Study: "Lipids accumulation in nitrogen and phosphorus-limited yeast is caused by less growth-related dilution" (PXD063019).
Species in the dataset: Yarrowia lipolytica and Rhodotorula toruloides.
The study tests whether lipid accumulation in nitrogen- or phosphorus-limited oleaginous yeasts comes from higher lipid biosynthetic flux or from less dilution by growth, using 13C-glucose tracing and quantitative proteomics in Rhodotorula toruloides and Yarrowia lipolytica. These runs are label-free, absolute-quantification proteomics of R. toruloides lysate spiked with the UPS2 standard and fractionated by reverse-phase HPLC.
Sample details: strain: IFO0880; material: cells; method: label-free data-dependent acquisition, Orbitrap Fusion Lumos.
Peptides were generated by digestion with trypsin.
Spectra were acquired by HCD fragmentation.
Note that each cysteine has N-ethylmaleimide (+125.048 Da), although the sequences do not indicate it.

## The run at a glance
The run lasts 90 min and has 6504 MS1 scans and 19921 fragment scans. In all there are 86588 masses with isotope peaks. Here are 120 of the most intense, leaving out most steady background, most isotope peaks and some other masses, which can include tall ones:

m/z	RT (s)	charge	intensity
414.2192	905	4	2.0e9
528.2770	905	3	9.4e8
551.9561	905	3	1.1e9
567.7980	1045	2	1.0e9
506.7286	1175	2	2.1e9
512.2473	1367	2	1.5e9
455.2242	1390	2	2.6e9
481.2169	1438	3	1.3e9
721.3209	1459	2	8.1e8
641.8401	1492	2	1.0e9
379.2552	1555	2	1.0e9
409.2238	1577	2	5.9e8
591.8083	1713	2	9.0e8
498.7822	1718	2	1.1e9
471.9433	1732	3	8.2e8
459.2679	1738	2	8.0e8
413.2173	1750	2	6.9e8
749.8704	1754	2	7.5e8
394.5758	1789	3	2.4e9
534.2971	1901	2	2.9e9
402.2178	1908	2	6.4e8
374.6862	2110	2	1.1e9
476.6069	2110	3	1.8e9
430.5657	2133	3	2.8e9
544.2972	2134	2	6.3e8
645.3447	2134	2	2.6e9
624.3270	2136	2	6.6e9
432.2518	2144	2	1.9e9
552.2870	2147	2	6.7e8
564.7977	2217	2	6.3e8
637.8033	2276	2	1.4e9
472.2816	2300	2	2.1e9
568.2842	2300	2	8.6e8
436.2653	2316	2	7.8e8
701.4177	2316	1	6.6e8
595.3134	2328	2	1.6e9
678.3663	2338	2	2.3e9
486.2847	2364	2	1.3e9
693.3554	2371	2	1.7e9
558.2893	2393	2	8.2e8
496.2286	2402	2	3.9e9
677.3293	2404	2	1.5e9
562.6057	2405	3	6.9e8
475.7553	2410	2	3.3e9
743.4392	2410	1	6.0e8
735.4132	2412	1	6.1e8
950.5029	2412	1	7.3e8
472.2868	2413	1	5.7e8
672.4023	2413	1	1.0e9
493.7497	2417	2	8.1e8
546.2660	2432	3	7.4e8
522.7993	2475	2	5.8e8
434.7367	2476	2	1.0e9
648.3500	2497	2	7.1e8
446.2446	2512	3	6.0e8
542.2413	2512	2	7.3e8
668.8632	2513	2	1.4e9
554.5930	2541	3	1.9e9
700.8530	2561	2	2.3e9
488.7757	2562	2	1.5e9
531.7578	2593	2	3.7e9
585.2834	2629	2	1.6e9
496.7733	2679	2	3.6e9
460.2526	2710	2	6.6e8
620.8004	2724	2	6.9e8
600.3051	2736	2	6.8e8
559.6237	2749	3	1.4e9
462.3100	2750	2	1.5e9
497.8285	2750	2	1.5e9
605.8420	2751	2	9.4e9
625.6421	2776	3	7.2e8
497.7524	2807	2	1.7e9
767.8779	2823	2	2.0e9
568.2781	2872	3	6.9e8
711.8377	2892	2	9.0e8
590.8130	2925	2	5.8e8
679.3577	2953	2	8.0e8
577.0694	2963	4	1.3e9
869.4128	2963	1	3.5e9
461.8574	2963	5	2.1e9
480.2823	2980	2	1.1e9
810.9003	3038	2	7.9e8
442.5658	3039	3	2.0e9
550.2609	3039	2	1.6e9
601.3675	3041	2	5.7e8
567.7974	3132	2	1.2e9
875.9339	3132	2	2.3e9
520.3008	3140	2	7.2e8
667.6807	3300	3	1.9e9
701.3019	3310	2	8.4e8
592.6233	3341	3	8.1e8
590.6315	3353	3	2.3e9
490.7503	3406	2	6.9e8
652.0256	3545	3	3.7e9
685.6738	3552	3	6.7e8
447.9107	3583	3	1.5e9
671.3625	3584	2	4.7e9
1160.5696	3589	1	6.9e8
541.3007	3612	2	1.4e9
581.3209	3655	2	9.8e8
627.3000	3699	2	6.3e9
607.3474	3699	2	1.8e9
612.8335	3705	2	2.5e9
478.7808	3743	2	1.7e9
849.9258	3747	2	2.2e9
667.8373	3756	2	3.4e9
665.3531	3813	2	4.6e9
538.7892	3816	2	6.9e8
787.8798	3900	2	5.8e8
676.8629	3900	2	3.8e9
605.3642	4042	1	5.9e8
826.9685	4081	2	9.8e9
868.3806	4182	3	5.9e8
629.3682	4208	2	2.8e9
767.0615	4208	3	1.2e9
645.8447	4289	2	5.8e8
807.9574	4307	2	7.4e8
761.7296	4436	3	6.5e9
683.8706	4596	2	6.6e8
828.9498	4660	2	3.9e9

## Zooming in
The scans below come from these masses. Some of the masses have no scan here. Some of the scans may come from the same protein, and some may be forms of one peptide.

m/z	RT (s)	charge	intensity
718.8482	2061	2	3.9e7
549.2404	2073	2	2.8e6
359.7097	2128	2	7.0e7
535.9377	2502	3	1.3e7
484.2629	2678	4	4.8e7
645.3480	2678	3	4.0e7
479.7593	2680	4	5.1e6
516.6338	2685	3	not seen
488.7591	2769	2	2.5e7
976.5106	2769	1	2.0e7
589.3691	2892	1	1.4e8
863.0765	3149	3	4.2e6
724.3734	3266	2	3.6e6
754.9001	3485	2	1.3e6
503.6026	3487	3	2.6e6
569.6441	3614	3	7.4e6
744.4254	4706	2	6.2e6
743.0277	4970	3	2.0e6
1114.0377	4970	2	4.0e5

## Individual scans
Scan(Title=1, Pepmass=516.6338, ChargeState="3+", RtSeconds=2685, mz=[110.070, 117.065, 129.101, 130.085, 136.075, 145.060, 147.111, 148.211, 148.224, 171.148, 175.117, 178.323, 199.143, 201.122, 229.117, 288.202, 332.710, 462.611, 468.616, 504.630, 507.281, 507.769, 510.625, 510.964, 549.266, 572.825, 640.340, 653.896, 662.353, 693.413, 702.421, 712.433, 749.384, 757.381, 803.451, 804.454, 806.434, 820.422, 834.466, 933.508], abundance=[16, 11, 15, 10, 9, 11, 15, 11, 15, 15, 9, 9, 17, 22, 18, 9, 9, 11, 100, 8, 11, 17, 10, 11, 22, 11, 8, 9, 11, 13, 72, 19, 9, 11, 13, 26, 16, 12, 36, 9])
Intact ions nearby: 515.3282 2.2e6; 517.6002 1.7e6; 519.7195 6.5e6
Best hit: GSPIREPVTHTLLK
Match confidence: 90%
From: linoleate 8R-lipoxygenase (FGENESH: predicted gene_11.116, A0A0K3CJB8)
Assigned peaks:
- 110.07: imm. H
- 117.07: a2
- 129.10: y1-18
- 130.09: y1-17
- 145.06: b2
- 147.11: y1
- 468.62: y12^3
- 510.63: parent-18^3
- 510.96: parent-17^3
- 640.34: b6
- 653.90: y11^2
- 693.41: y12-18^2
- 702.42: y12^2
- 712.43: y6

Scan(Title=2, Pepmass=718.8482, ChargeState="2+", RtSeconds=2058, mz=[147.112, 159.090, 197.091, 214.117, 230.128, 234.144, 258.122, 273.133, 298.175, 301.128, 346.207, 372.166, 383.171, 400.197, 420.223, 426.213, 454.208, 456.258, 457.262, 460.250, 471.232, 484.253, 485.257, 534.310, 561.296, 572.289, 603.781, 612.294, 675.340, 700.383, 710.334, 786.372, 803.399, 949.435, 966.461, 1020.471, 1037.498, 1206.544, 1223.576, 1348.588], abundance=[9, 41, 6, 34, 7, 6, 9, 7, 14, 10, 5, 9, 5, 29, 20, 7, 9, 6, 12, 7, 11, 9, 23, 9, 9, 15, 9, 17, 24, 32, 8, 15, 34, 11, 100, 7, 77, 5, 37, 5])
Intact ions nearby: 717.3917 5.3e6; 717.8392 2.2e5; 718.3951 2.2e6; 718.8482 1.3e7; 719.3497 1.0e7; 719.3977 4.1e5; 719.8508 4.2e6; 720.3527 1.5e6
Best hit: VNWAYQNTNAQK
Match confidence: 99%
From: Polyadenylate-binding protein (Rt10032_c11g4477, A0A511KJB6)
Assigned peaks:
- 147.11: y1
- 159.09: imm. W
- 197.09: b2-17
- 214.12: b2
- 230.13: internal WA-28
- 258.12: internal WA
- 273.13: internal NW-28
- 301.13: internal NW
- 346.21: y3
- 372.17: internal NWA
- 383.17: b3-17
- 400.20: b3
- 454.21: b4-17
- 460.25: y4
- 471.23: b4
- 561.30: y5
- 603.78: y10-17^2
- 612.29: y10^2
- 675.34: y6
- 710.33: parent-17^2
- 786.37: y7-17
- 803.40: y7
- 949.44: y8-17
- 966.46: y8
- 1020.47: y9-17
- 1037.50: y9
- 1206.54: y10-17
- 1223.58: y10

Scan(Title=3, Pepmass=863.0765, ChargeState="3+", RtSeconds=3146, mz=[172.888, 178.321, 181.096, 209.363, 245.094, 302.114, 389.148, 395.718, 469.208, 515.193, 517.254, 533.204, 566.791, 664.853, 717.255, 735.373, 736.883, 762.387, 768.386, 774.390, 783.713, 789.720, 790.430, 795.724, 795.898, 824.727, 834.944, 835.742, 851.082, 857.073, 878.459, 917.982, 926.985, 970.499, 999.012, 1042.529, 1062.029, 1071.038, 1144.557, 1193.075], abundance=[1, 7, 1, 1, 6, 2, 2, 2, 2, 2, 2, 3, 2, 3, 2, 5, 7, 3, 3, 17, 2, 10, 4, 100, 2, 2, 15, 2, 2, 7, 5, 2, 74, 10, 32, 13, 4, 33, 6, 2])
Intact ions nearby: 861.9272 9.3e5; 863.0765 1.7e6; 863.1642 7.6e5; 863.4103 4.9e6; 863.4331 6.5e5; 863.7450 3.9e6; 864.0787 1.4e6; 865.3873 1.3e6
Best hit: DSPM(+15.99)GSGSPSPVGSPVVGADGSAPFRR
Match confidence: 99%
From: Serine/threonine-protein phosphatase (RHTO0S_06e06348g, A0A061B287)
Assigned peaks:
- 245.09: internal PM(+15.99)
- 302.11: internal PM(+15.99)G
- 389.15: internal SPM(+15.99)G
- 395.72: y7^2
- 533.20: internal PM(+15.99)GSGS
- 566.79: y11^2
- 664.85: y13^2
- 717.26: b8-18
- 736.88: y15^2
- 790.43: y7
- 795.72: y25^3
- 834.94: y17^2
- 857.07: parent-18^3
- 878.46: y18^2
- 917.98: y19-18^2
- 926.99: y19^2
- 970.50: y20^2
- 999.01: y21^2
- 1042.53: y22^2
- 1062.03: y23-18^2
- 1071.04: y23^2
- 1144.56: y24^2
- 1193.08: y25^2

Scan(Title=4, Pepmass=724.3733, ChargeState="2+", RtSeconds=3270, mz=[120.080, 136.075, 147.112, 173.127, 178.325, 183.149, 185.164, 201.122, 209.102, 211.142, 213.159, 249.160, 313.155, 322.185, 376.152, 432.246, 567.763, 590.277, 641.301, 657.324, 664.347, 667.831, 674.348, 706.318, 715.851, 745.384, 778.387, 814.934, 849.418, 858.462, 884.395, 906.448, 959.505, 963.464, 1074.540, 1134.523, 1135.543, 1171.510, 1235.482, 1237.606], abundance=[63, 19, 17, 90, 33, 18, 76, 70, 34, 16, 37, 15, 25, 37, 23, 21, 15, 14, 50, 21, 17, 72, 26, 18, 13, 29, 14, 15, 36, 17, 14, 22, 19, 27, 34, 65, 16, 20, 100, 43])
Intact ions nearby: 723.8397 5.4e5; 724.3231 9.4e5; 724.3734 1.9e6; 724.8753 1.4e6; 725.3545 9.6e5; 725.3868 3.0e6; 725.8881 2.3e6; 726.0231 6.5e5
Best hit: LPYDTLANGADGIK
Match confidence: 99%
From: Serine/threonine-protein phosphatase (RHTO0S_06e06348g, A0A061B287)
Assigned peaks:
- 136.08: imm. Y
- 147.11: y1
- 183.15: a2
- 211.14: b2
- 376.15: internal PYD
- 432.25: y4
- 590.28: b5
- 657.32: y7-17
- 667.83: y13^2
- 674.35: y7
- 715.85: parent-17^2
- 745.38: y8
- 858.46: y9
- 959.51: y10
- 1074.54: y11
- 1171.51: b12-17
- 1237.61: y12

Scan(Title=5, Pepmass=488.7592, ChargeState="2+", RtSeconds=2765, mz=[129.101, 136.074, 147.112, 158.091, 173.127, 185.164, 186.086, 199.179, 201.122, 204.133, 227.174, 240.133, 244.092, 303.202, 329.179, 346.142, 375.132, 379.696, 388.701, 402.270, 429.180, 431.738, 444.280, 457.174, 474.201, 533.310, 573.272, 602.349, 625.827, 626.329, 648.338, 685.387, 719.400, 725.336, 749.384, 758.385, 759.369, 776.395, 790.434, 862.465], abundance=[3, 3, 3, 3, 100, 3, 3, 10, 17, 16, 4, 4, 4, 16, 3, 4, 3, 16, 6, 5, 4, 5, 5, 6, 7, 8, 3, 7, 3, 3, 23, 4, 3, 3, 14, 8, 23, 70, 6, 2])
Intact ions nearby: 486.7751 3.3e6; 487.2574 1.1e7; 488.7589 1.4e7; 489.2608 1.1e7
Best hit: SIQDMVVGK
Match confidence: 99%
From: linoleate 8R-lipoxygenase (FGENESH: predicted gene_11.116, A0A0K3CJB8)
Assigned peaks:
- 129.10: y1-18
- 147.11: y1
- 173.13: a2
- 201.12: b2
- 204.13: y2
- 244.09: internal QD
- 303.20: y3
- 329.18: b3
- 346.14: internal DMV
- 375.13: internal QDM
- 379.70: y7-18^2
- 388.70: y7^2
- 402.27: y4
- 474.20: internal QDMV
- 533.31: y5
- 648.34: y6
- 758.39: y7-18
- 759.37: y7-17
- 776.40: y7

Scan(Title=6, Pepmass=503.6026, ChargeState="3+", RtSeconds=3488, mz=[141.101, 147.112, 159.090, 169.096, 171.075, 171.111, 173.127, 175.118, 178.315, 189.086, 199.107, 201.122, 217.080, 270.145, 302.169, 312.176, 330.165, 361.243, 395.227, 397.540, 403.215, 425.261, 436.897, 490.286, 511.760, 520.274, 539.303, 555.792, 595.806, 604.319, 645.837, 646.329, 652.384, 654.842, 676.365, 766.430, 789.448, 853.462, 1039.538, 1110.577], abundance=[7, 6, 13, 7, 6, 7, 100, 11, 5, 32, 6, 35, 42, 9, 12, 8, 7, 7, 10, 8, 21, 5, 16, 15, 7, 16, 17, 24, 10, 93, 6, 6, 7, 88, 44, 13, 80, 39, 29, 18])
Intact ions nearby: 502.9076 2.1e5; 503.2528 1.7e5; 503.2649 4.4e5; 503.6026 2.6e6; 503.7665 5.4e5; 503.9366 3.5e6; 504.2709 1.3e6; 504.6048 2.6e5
Best hit: SITPAWSNLNLHR
Match confidence: 99%
From: Glutamine amidotransferase type-2 domain-containing protein (AAT19DRAFT_8684, A0A2T0AHY6)
Assigned peaks:
- 141.10: internal PA-28
- 159.09: imm. W
- 169.10: internal PA
- 171.11: internal TP-28
- 173.13: a2
- 175.12: y1
- 199.11: internal TP
- 201.12: b2
- 270.15: internal TPA
- 302.17: b3
- 312.18: y2
- 403.22: y10^3
- 425.26: y3
- 436.90: y11^3
- 511.76: y8-17^2
- 520.27: y8^2
- 539.30: y4
- 555.79: y9^2
- 595.81: y10-17^2
- 604.32: y10^2
- 645.84: y11-18^2
- 646.33: y11-17^2
- 652.38: y5
- 654.84: y11^2
- 766.43: y6
- 853.46: y7
- 1039.54: y8
- 1110.58: y9

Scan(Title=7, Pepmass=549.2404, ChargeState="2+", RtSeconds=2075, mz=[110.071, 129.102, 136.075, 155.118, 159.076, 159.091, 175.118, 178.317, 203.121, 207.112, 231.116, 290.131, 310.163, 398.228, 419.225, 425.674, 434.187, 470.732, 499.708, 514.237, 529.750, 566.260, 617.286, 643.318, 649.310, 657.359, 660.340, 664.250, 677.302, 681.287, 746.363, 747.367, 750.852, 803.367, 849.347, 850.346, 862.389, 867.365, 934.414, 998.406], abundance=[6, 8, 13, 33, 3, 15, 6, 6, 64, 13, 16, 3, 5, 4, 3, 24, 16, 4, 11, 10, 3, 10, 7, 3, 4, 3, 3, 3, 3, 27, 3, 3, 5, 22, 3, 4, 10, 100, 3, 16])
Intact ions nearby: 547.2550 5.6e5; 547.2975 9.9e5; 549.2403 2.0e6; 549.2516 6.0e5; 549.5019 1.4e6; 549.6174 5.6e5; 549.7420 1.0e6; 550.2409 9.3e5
Best hit: VMWDM(+15.99)NTGK
Match confidence: 99%
From: Polyadenylate-binding protein (Rt10032_c11g4477, A0A511KJB6)
Assigned peaks:
- 129.10: y1-18
- 159.08: internal TG
- 159.09: imm. W
- 203.12: a2
- 231.12: b2
- 419.23: y4
- 425.67: y7-17^2
- 434.19: y7^2
- 499.71: y8^2
- 566.26: y5
- 617.29: y6-64
- 681.29: y6
- 803.37: y7-64
- 849.35: y7-18
- 850.35: y7-17
- 867.37: y7
- 934.41: y8-64
- 998.41: y8

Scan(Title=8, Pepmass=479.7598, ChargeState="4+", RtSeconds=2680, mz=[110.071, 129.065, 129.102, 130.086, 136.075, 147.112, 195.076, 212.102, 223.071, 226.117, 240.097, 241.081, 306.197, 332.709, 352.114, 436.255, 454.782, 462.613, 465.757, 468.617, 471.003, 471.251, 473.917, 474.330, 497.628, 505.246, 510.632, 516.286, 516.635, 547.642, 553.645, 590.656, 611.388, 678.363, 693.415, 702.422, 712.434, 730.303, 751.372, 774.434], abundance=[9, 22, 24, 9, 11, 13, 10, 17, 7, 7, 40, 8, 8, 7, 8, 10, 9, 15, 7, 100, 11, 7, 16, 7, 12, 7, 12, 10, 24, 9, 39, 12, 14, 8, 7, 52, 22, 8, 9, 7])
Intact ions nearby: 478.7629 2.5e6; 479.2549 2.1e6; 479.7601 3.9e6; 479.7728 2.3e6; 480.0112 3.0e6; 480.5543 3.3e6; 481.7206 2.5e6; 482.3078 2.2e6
Relative to scan 1, the neutral mass is about 368.13 Da heavier. Shared peaks include scan 1's y1, y6, y12^2 and y12^3.
Best hit: (-18.01)-EQEGSPIREPVTHTLLK
Match confidence: 55%
From: linoleate 8R-lipoxygenase (FGENESH: predicted gene_11.116, A0A0K3CJB8), if the peptide is right
Assigned peaks:
- 110.07: imm. H
- 129.10: y1-18
- 130.09: y1-17
- 147.11: y1
- 212.10: a2
- 223.07: b2-17
- 240.10: b2
- 306.20: y5^2
- 352.11: b3-17
- 454.78: y8^2
- 468.62: y12^3
- 474.33: y4
- 497.63: y13^3
- 516.64: y14^3
- 611.39: y5
- 693.42: y12-18^2
- 702.42: y12^2
- 712.43: y6

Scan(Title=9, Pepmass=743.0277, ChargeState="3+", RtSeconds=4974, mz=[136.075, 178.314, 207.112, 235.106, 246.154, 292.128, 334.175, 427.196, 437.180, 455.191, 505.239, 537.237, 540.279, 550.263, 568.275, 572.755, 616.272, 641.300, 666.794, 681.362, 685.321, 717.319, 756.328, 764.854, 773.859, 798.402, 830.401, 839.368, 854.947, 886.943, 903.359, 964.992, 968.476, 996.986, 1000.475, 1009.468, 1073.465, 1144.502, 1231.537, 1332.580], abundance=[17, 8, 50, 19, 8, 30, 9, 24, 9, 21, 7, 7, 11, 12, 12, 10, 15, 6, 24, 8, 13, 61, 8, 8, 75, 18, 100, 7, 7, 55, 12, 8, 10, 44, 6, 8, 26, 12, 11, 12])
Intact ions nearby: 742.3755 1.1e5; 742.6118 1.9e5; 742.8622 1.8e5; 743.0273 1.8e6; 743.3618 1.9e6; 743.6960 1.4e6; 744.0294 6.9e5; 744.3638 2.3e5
Best hit: SFGYIILTTSAGIM(+15.99)DHEEAR
Match confidence: 99%
From: RHTO0S06e05842g1_1 (FGENESH: predicted gene_3.416, A0A061AX20)
Assigned peaks:
- 136.08: imm. Y
- 207.11: a2
- 235.11: b2
- 246.15: y2
- 292.13: b3
- 334.18: internal GYI
- 427.20: a4
- 437.18: b4-18
- 455.19: b4
- 505.24: y9-64^2
- 537.24: y9^2
- 540.28: a5
- 550.26: b5-18
- 568.28: b5
- 572.76: y10^2
- 616.27: y11^2
- 641.30: y5
- 666.79: y12^2
- 681.36: b6
- 685.32: y13-64^2
- 717.32: y13^2
- 756.33: y6
- 764.85: y14-18^2
- 773.86: y14^2
- 798.40: y15-64^2
- 830.40: y15^2
- 854.95: y16-64^2
- 886.94: y16^2
- 903.36: y7
- 964.99: y18-64^2
- 968.48: y17^2
- 996.99: y18^2
- 1009.47: y9-64
- 1073.47: y9
- 1144.50: y10
- 1231.54: y11
- 1332.58: y12

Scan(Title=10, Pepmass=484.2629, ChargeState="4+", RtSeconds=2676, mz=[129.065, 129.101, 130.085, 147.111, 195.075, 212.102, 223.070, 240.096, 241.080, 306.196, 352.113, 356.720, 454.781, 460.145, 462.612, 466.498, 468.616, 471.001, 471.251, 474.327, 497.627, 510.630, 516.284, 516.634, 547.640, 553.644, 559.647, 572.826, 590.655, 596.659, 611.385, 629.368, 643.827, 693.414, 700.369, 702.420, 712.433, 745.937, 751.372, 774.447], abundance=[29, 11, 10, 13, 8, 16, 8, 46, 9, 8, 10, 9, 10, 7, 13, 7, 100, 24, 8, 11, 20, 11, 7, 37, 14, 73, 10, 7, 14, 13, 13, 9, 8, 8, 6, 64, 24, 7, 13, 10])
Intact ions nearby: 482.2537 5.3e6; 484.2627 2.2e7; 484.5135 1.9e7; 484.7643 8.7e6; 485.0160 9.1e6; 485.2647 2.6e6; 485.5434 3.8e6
Against scan 1, this peptide measures about 386.14 Da heavier. Shared peaks include that scan's y1, y6, y12^2 and y12^3.
Best hit: EQEGSPIREPVTHTLLK
Match confidence: 99%
From: linoleate 8R-lipoxygenase (FGENESH: predicted gene_11.116, A0A0K3CJB8)
Assigned peaks:
- 129.10: y1-18
- 130.09: y1-17
- 147.11: y1
- 240.10: b2-18
- 241.08: b2-17
- 306.20: y5^2
- 356.72: y6^2
- 454.78: y8^2
- 468.62: y12^3
- 474.33: y4
- 497.63: y13^3
- 516.63: y14^3
- 559.65: y15^3
- 611.39: y5
- 693.41: y12-18^2
- 702.42: y12^2
- 712.43: y6
- 745.94: y13^2
- 774.45: y14^2

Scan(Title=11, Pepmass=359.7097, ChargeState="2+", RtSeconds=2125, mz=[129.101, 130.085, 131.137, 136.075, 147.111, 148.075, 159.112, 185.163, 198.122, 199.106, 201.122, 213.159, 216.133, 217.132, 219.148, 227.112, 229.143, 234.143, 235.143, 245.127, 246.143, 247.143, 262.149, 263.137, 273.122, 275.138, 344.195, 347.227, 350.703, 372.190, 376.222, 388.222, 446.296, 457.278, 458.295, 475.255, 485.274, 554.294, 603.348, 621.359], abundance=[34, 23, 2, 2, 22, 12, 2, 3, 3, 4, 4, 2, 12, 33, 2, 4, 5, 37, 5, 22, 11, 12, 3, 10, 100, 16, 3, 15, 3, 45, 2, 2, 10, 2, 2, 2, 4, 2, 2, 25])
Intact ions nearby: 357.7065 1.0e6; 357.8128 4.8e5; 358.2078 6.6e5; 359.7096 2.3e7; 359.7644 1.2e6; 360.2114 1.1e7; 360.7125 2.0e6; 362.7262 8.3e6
Best hit: no peptide assigned

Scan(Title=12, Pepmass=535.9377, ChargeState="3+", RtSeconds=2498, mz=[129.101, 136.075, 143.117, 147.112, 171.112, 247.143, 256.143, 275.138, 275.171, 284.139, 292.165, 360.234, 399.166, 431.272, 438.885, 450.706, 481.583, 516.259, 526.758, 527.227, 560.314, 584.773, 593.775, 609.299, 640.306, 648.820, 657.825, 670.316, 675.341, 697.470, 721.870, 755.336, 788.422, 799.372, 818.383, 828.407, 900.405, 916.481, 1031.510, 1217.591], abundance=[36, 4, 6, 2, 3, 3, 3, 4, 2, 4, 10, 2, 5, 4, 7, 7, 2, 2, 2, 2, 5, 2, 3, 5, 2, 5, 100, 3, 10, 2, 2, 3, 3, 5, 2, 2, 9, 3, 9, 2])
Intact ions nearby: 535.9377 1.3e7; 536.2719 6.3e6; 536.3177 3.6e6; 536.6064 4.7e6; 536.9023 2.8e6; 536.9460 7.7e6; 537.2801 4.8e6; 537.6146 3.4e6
Best hit: YKPWDQLDEAGRK
Match confidence: 99%
From: linoleate 8R-lipoxygenase (FGENESH: predicted gene_11.116, A0A0K3CJB8)
Assigned peaks:
- 129.10: y1-18
- 136.08: imm. Y
- 147.11: y1
- 256.14: internal PW-28
- 275.14: b2-17
- 284.14: internal PW
- 292.17: b2
- 360.23: y3
- 399.17: internal PWD
- 431.27: y4
- 438.89: y11^3
- 481.58: y12^3
- 516.26: y9^2
- 527.23: internal PWDQ
- 560.31: y5
- 609.30: y10^2
- 640.31: internal PWDQL
- 648.82: y11-18^2
- 657.83: y11^2
- 675.34: y6
- 721.87: y12^2
- 755.34: internal PWDQLD
- 788.42: y7
- 818.38: b6
- 916.48: y8
- 1031.51: y9
- 1217.59: y10

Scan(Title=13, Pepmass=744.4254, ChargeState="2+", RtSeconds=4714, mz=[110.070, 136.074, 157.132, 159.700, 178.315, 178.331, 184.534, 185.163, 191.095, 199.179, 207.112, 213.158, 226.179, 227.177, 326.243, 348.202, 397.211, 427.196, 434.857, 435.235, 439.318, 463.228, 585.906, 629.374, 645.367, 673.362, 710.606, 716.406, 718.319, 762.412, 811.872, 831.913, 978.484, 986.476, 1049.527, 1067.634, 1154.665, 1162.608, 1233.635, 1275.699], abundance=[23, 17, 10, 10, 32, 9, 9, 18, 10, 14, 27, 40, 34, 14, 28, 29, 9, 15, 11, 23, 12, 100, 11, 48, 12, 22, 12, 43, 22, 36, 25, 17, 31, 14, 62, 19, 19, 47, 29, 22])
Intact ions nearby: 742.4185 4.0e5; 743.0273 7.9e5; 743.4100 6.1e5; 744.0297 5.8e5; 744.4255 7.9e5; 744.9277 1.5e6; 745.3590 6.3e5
Best hit: IVLIASEPLTFER
Match confidence: 90%
From: Glutamine amidotransferase type-2 domain-containing protein (AAT19DRAFT_8684, A0A2T0AHY6)
Assigned peaks:
- 185.16: a2
- 213.16: b2
- 326.24: b3
- 762.41: y6
- 978.48: y8
- 1049.53: y9
- 1162.61: y10
- 1275.70: y11

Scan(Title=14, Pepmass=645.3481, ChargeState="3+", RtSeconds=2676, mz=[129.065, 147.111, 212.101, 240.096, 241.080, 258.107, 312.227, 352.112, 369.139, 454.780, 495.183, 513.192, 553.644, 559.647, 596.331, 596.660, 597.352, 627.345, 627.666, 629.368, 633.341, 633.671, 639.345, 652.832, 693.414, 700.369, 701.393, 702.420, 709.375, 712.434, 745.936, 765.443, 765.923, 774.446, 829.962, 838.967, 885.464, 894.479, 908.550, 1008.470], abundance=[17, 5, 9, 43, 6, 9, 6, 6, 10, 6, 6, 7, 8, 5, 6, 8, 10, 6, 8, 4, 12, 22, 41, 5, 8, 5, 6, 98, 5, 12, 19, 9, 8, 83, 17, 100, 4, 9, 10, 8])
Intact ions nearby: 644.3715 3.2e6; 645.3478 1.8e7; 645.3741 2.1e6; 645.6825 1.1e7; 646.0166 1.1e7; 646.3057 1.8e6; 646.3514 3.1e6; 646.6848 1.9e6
The same neutral mass as scan 10, in a different charge state and at about the same time. Shared peaks include scan 10's y1, y6, y8^2, y12^2, y13^2, y14^2 and y15^3.
Best hit: EQEGSPIREPVTHTLLK
Match confidence: 99%
From: linoleate 8R-lipoxygenase (FGENESH: predicted gene_11.116, A0A0K3CJB8)
Assigned peaks:
- 147.11: y1
- 240.10: b2-18
- 241.08: b2-17
- 258.11: b2
- 369.14: b3-18
- 454.78: y8^2
- 513.19: b5-18
- 559.65: y15^3
- 597.35: y10^2
- 639.35: parent-18^3
- 693.41: y12-18^2
- 702.42: y12^2
- 712.43: y6
- 745.94: y13^2
- 765.44: y14-18^2
- 774.45: y14^2
- 829.96: y15-18^2
- 838.97: y15^2
- 885.46: b16-18^2
- 908.55: y8
- 1008.47: b9-18

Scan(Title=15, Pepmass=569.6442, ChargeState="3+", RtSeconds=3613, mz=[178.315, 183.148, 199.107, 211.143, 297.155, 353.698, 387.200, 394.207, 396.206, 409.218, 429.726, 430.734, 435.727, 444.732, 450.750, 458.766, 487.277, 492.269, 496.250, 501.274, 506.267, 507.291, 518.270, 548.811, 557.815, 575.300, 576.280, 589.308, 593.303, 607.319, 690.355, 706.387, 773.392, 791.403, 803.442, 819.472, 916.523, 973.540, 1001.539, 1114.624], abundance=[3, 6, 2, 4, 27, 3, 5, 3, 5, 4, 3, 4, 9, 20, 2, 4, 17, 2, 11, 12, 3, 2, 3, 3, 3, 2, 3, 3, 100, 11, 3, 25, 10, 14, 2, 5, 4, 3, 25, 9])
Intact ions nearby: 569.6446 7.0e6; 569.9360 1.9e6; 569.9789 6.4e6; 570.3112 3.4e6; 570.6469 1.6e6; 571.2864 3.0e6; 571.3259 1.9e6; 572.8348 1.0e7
Best hit: TPLSHAPSPILPSSFR
Match confidence: 99%
From: BY PROTMAP: gi|472584523|gb|EMS22109.1| Rho guanyl-nucleotide exchange factor [Rhodosporidium toruloides NP11] gi|647399370|emb|CDR43995.1| RHTO0S08e09098g1_1 [Rhodosporidium toruloides] (FGENESH: predicted gene_5.619, A0A0K3CE55)
Assigned peaks:
- 183.15: internal PL-28
- 199.11: b2
- 211.14: internal PL
- 297.16: y5^2
- 353.70: y6^2
- 387.20: b8-18^2
- 396.21: b8^2
- 409.22: y3
- 435.73: b9-18^2
- 444.73: b9^2
- 458.77: y8^2
- 492.27: b10-18^2
- 496.25: y4
- 501.27: b10^2
- 518.27: b5-18
- 548.81: b11-18^2
- 557.82: b11^2
- 576.28: y5-17
- 589.31: b6-18
- 593.30: y5
- 607.32: b6
- 706.39: y6
- 773.39: b8-18
- 791.40: b8
- 803.44: y15^2
- 819.47: y7
- 916.52: y8
- 973.54: a10
- 1001.54: b10
- 1114.62: b11

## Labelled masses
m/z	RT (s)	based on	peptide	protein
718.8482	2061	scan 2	VNWAYQNTNAQK	Polyadenylate-binding protein (A0A511KJB6)
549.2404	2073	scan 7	VMWDM(+15.99)NTGK	Polyadenylate-binding protein (A0A511KJB6)
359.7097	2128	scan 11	unknown	-
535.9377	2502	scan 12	YKPWDQLDEAGRK	linoleate 8R-lipoxygenase (A0A0K3CJB8)
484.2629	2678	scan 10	EQEGSPIREPVTHTLLK	linoleate 8R-lipoxygenase (A0A0K3CJB8)
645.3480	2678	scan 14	EQEGSPIREPVTHTLLK	linoleate 8R-lipoxygenase (A0A0K3CJB8)
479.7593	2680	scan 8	(-18.01)-EQEGSPIREPVTHTLLK (uncertain)	linoleate 8R-lipoxygenase (A0A0K3CJB8), if the peptide is right
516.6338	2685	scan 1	GSPIREPVTHTLLK	linoleate 8R-lipoxygenase (A0A0K3CJB8)
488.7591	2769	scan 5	SIQDMVVGK	linoleate 8R-lipoxygenase (A0A0K3CJB8)
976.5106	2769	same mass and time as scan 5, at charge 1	SIQDMVVGK	linoleate 8R-lipoxygenase (A0A0K3CJB8)
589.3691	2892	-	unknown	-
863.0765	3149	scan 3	DSPM(+15.99)GSGSPSPVGSPVVGADGSAPFRR	Serine/threonine-protein phosphatase (A0A061B287)
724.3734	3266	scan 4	LPYDTLANGADGIK	Serine/threonine-protein phosphatase (A0A061B287)
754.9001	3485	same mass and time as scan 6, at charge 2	SITPAWSNLNLHR	Glutamine amidotransferase type-2 domain-containing protein (A0A2T0AHY6)
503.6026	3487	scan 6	SITPAWSNLNLHR	Glutamine amidotransferase type-2 domain-containing protein (A0A2T0AHY6)
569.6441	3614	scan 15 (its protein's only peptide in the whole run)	TPLSHAPSPILPSSFR	BY PROTMAP: gi|472584523|gb|EMS22109.1| Rho guanyl-nucleotide exchange factor [Rhodosporidium toruloides NP11] gi|647399370|emb|CDR43995.1| RHTO0S08e09098g1_1 [Rhodosporidium toruloides] (A0A0K3CE55) (rests on one peptide)
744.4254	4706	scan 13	IVLIASEPLTFER	Glutamine amidotransferase type-2 domain-containing protein (A0A2T0AHY6)
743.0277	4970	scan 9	SFGYIILTTSAGIM(+15.99)DHEEAR	RHTO0S06e05842g1_1 (A0A061AX20)
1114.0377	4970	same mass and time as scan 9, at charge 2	SFGYIILTTSAGIM(+15.99)DHEEAR	RHTO0S06e05842g1_1 (A0A061AX20)

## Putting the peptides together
- Scans 1, 5, 10, 12 and 14: 4 peptides of linoleate 8R-lipoxygenase (FGENESH: predicted gene_11.116, A0A0K3CJB8). These scans cover residues 124-140, 317-329 and 869-877 of its 1107 residues. Scan 8 may belong here too.
- Scans 2 and 7: 2 peptides of Polyadenylate-binding protein (Rt10032_c11g4477, A0A511KJB6). These scans cover residues 102-113 and 151-159 of its 406 residues.
- Scans 3 and 4: 2 peptides of Serine/threonine-protein phosphatase (RHTO0S_06e06348g, A0A061B287). These scans cover residues 482-495 and 589-615 of its 692 residues.
- Scans 6 and 13: 2 peptides of Glutamine amidotransferase type-2 domain-containing protein (AAT19DRAFT_8684, A0A2T0AHY6). These scans cover residues 86-98 and 275-287 of its 346 residues.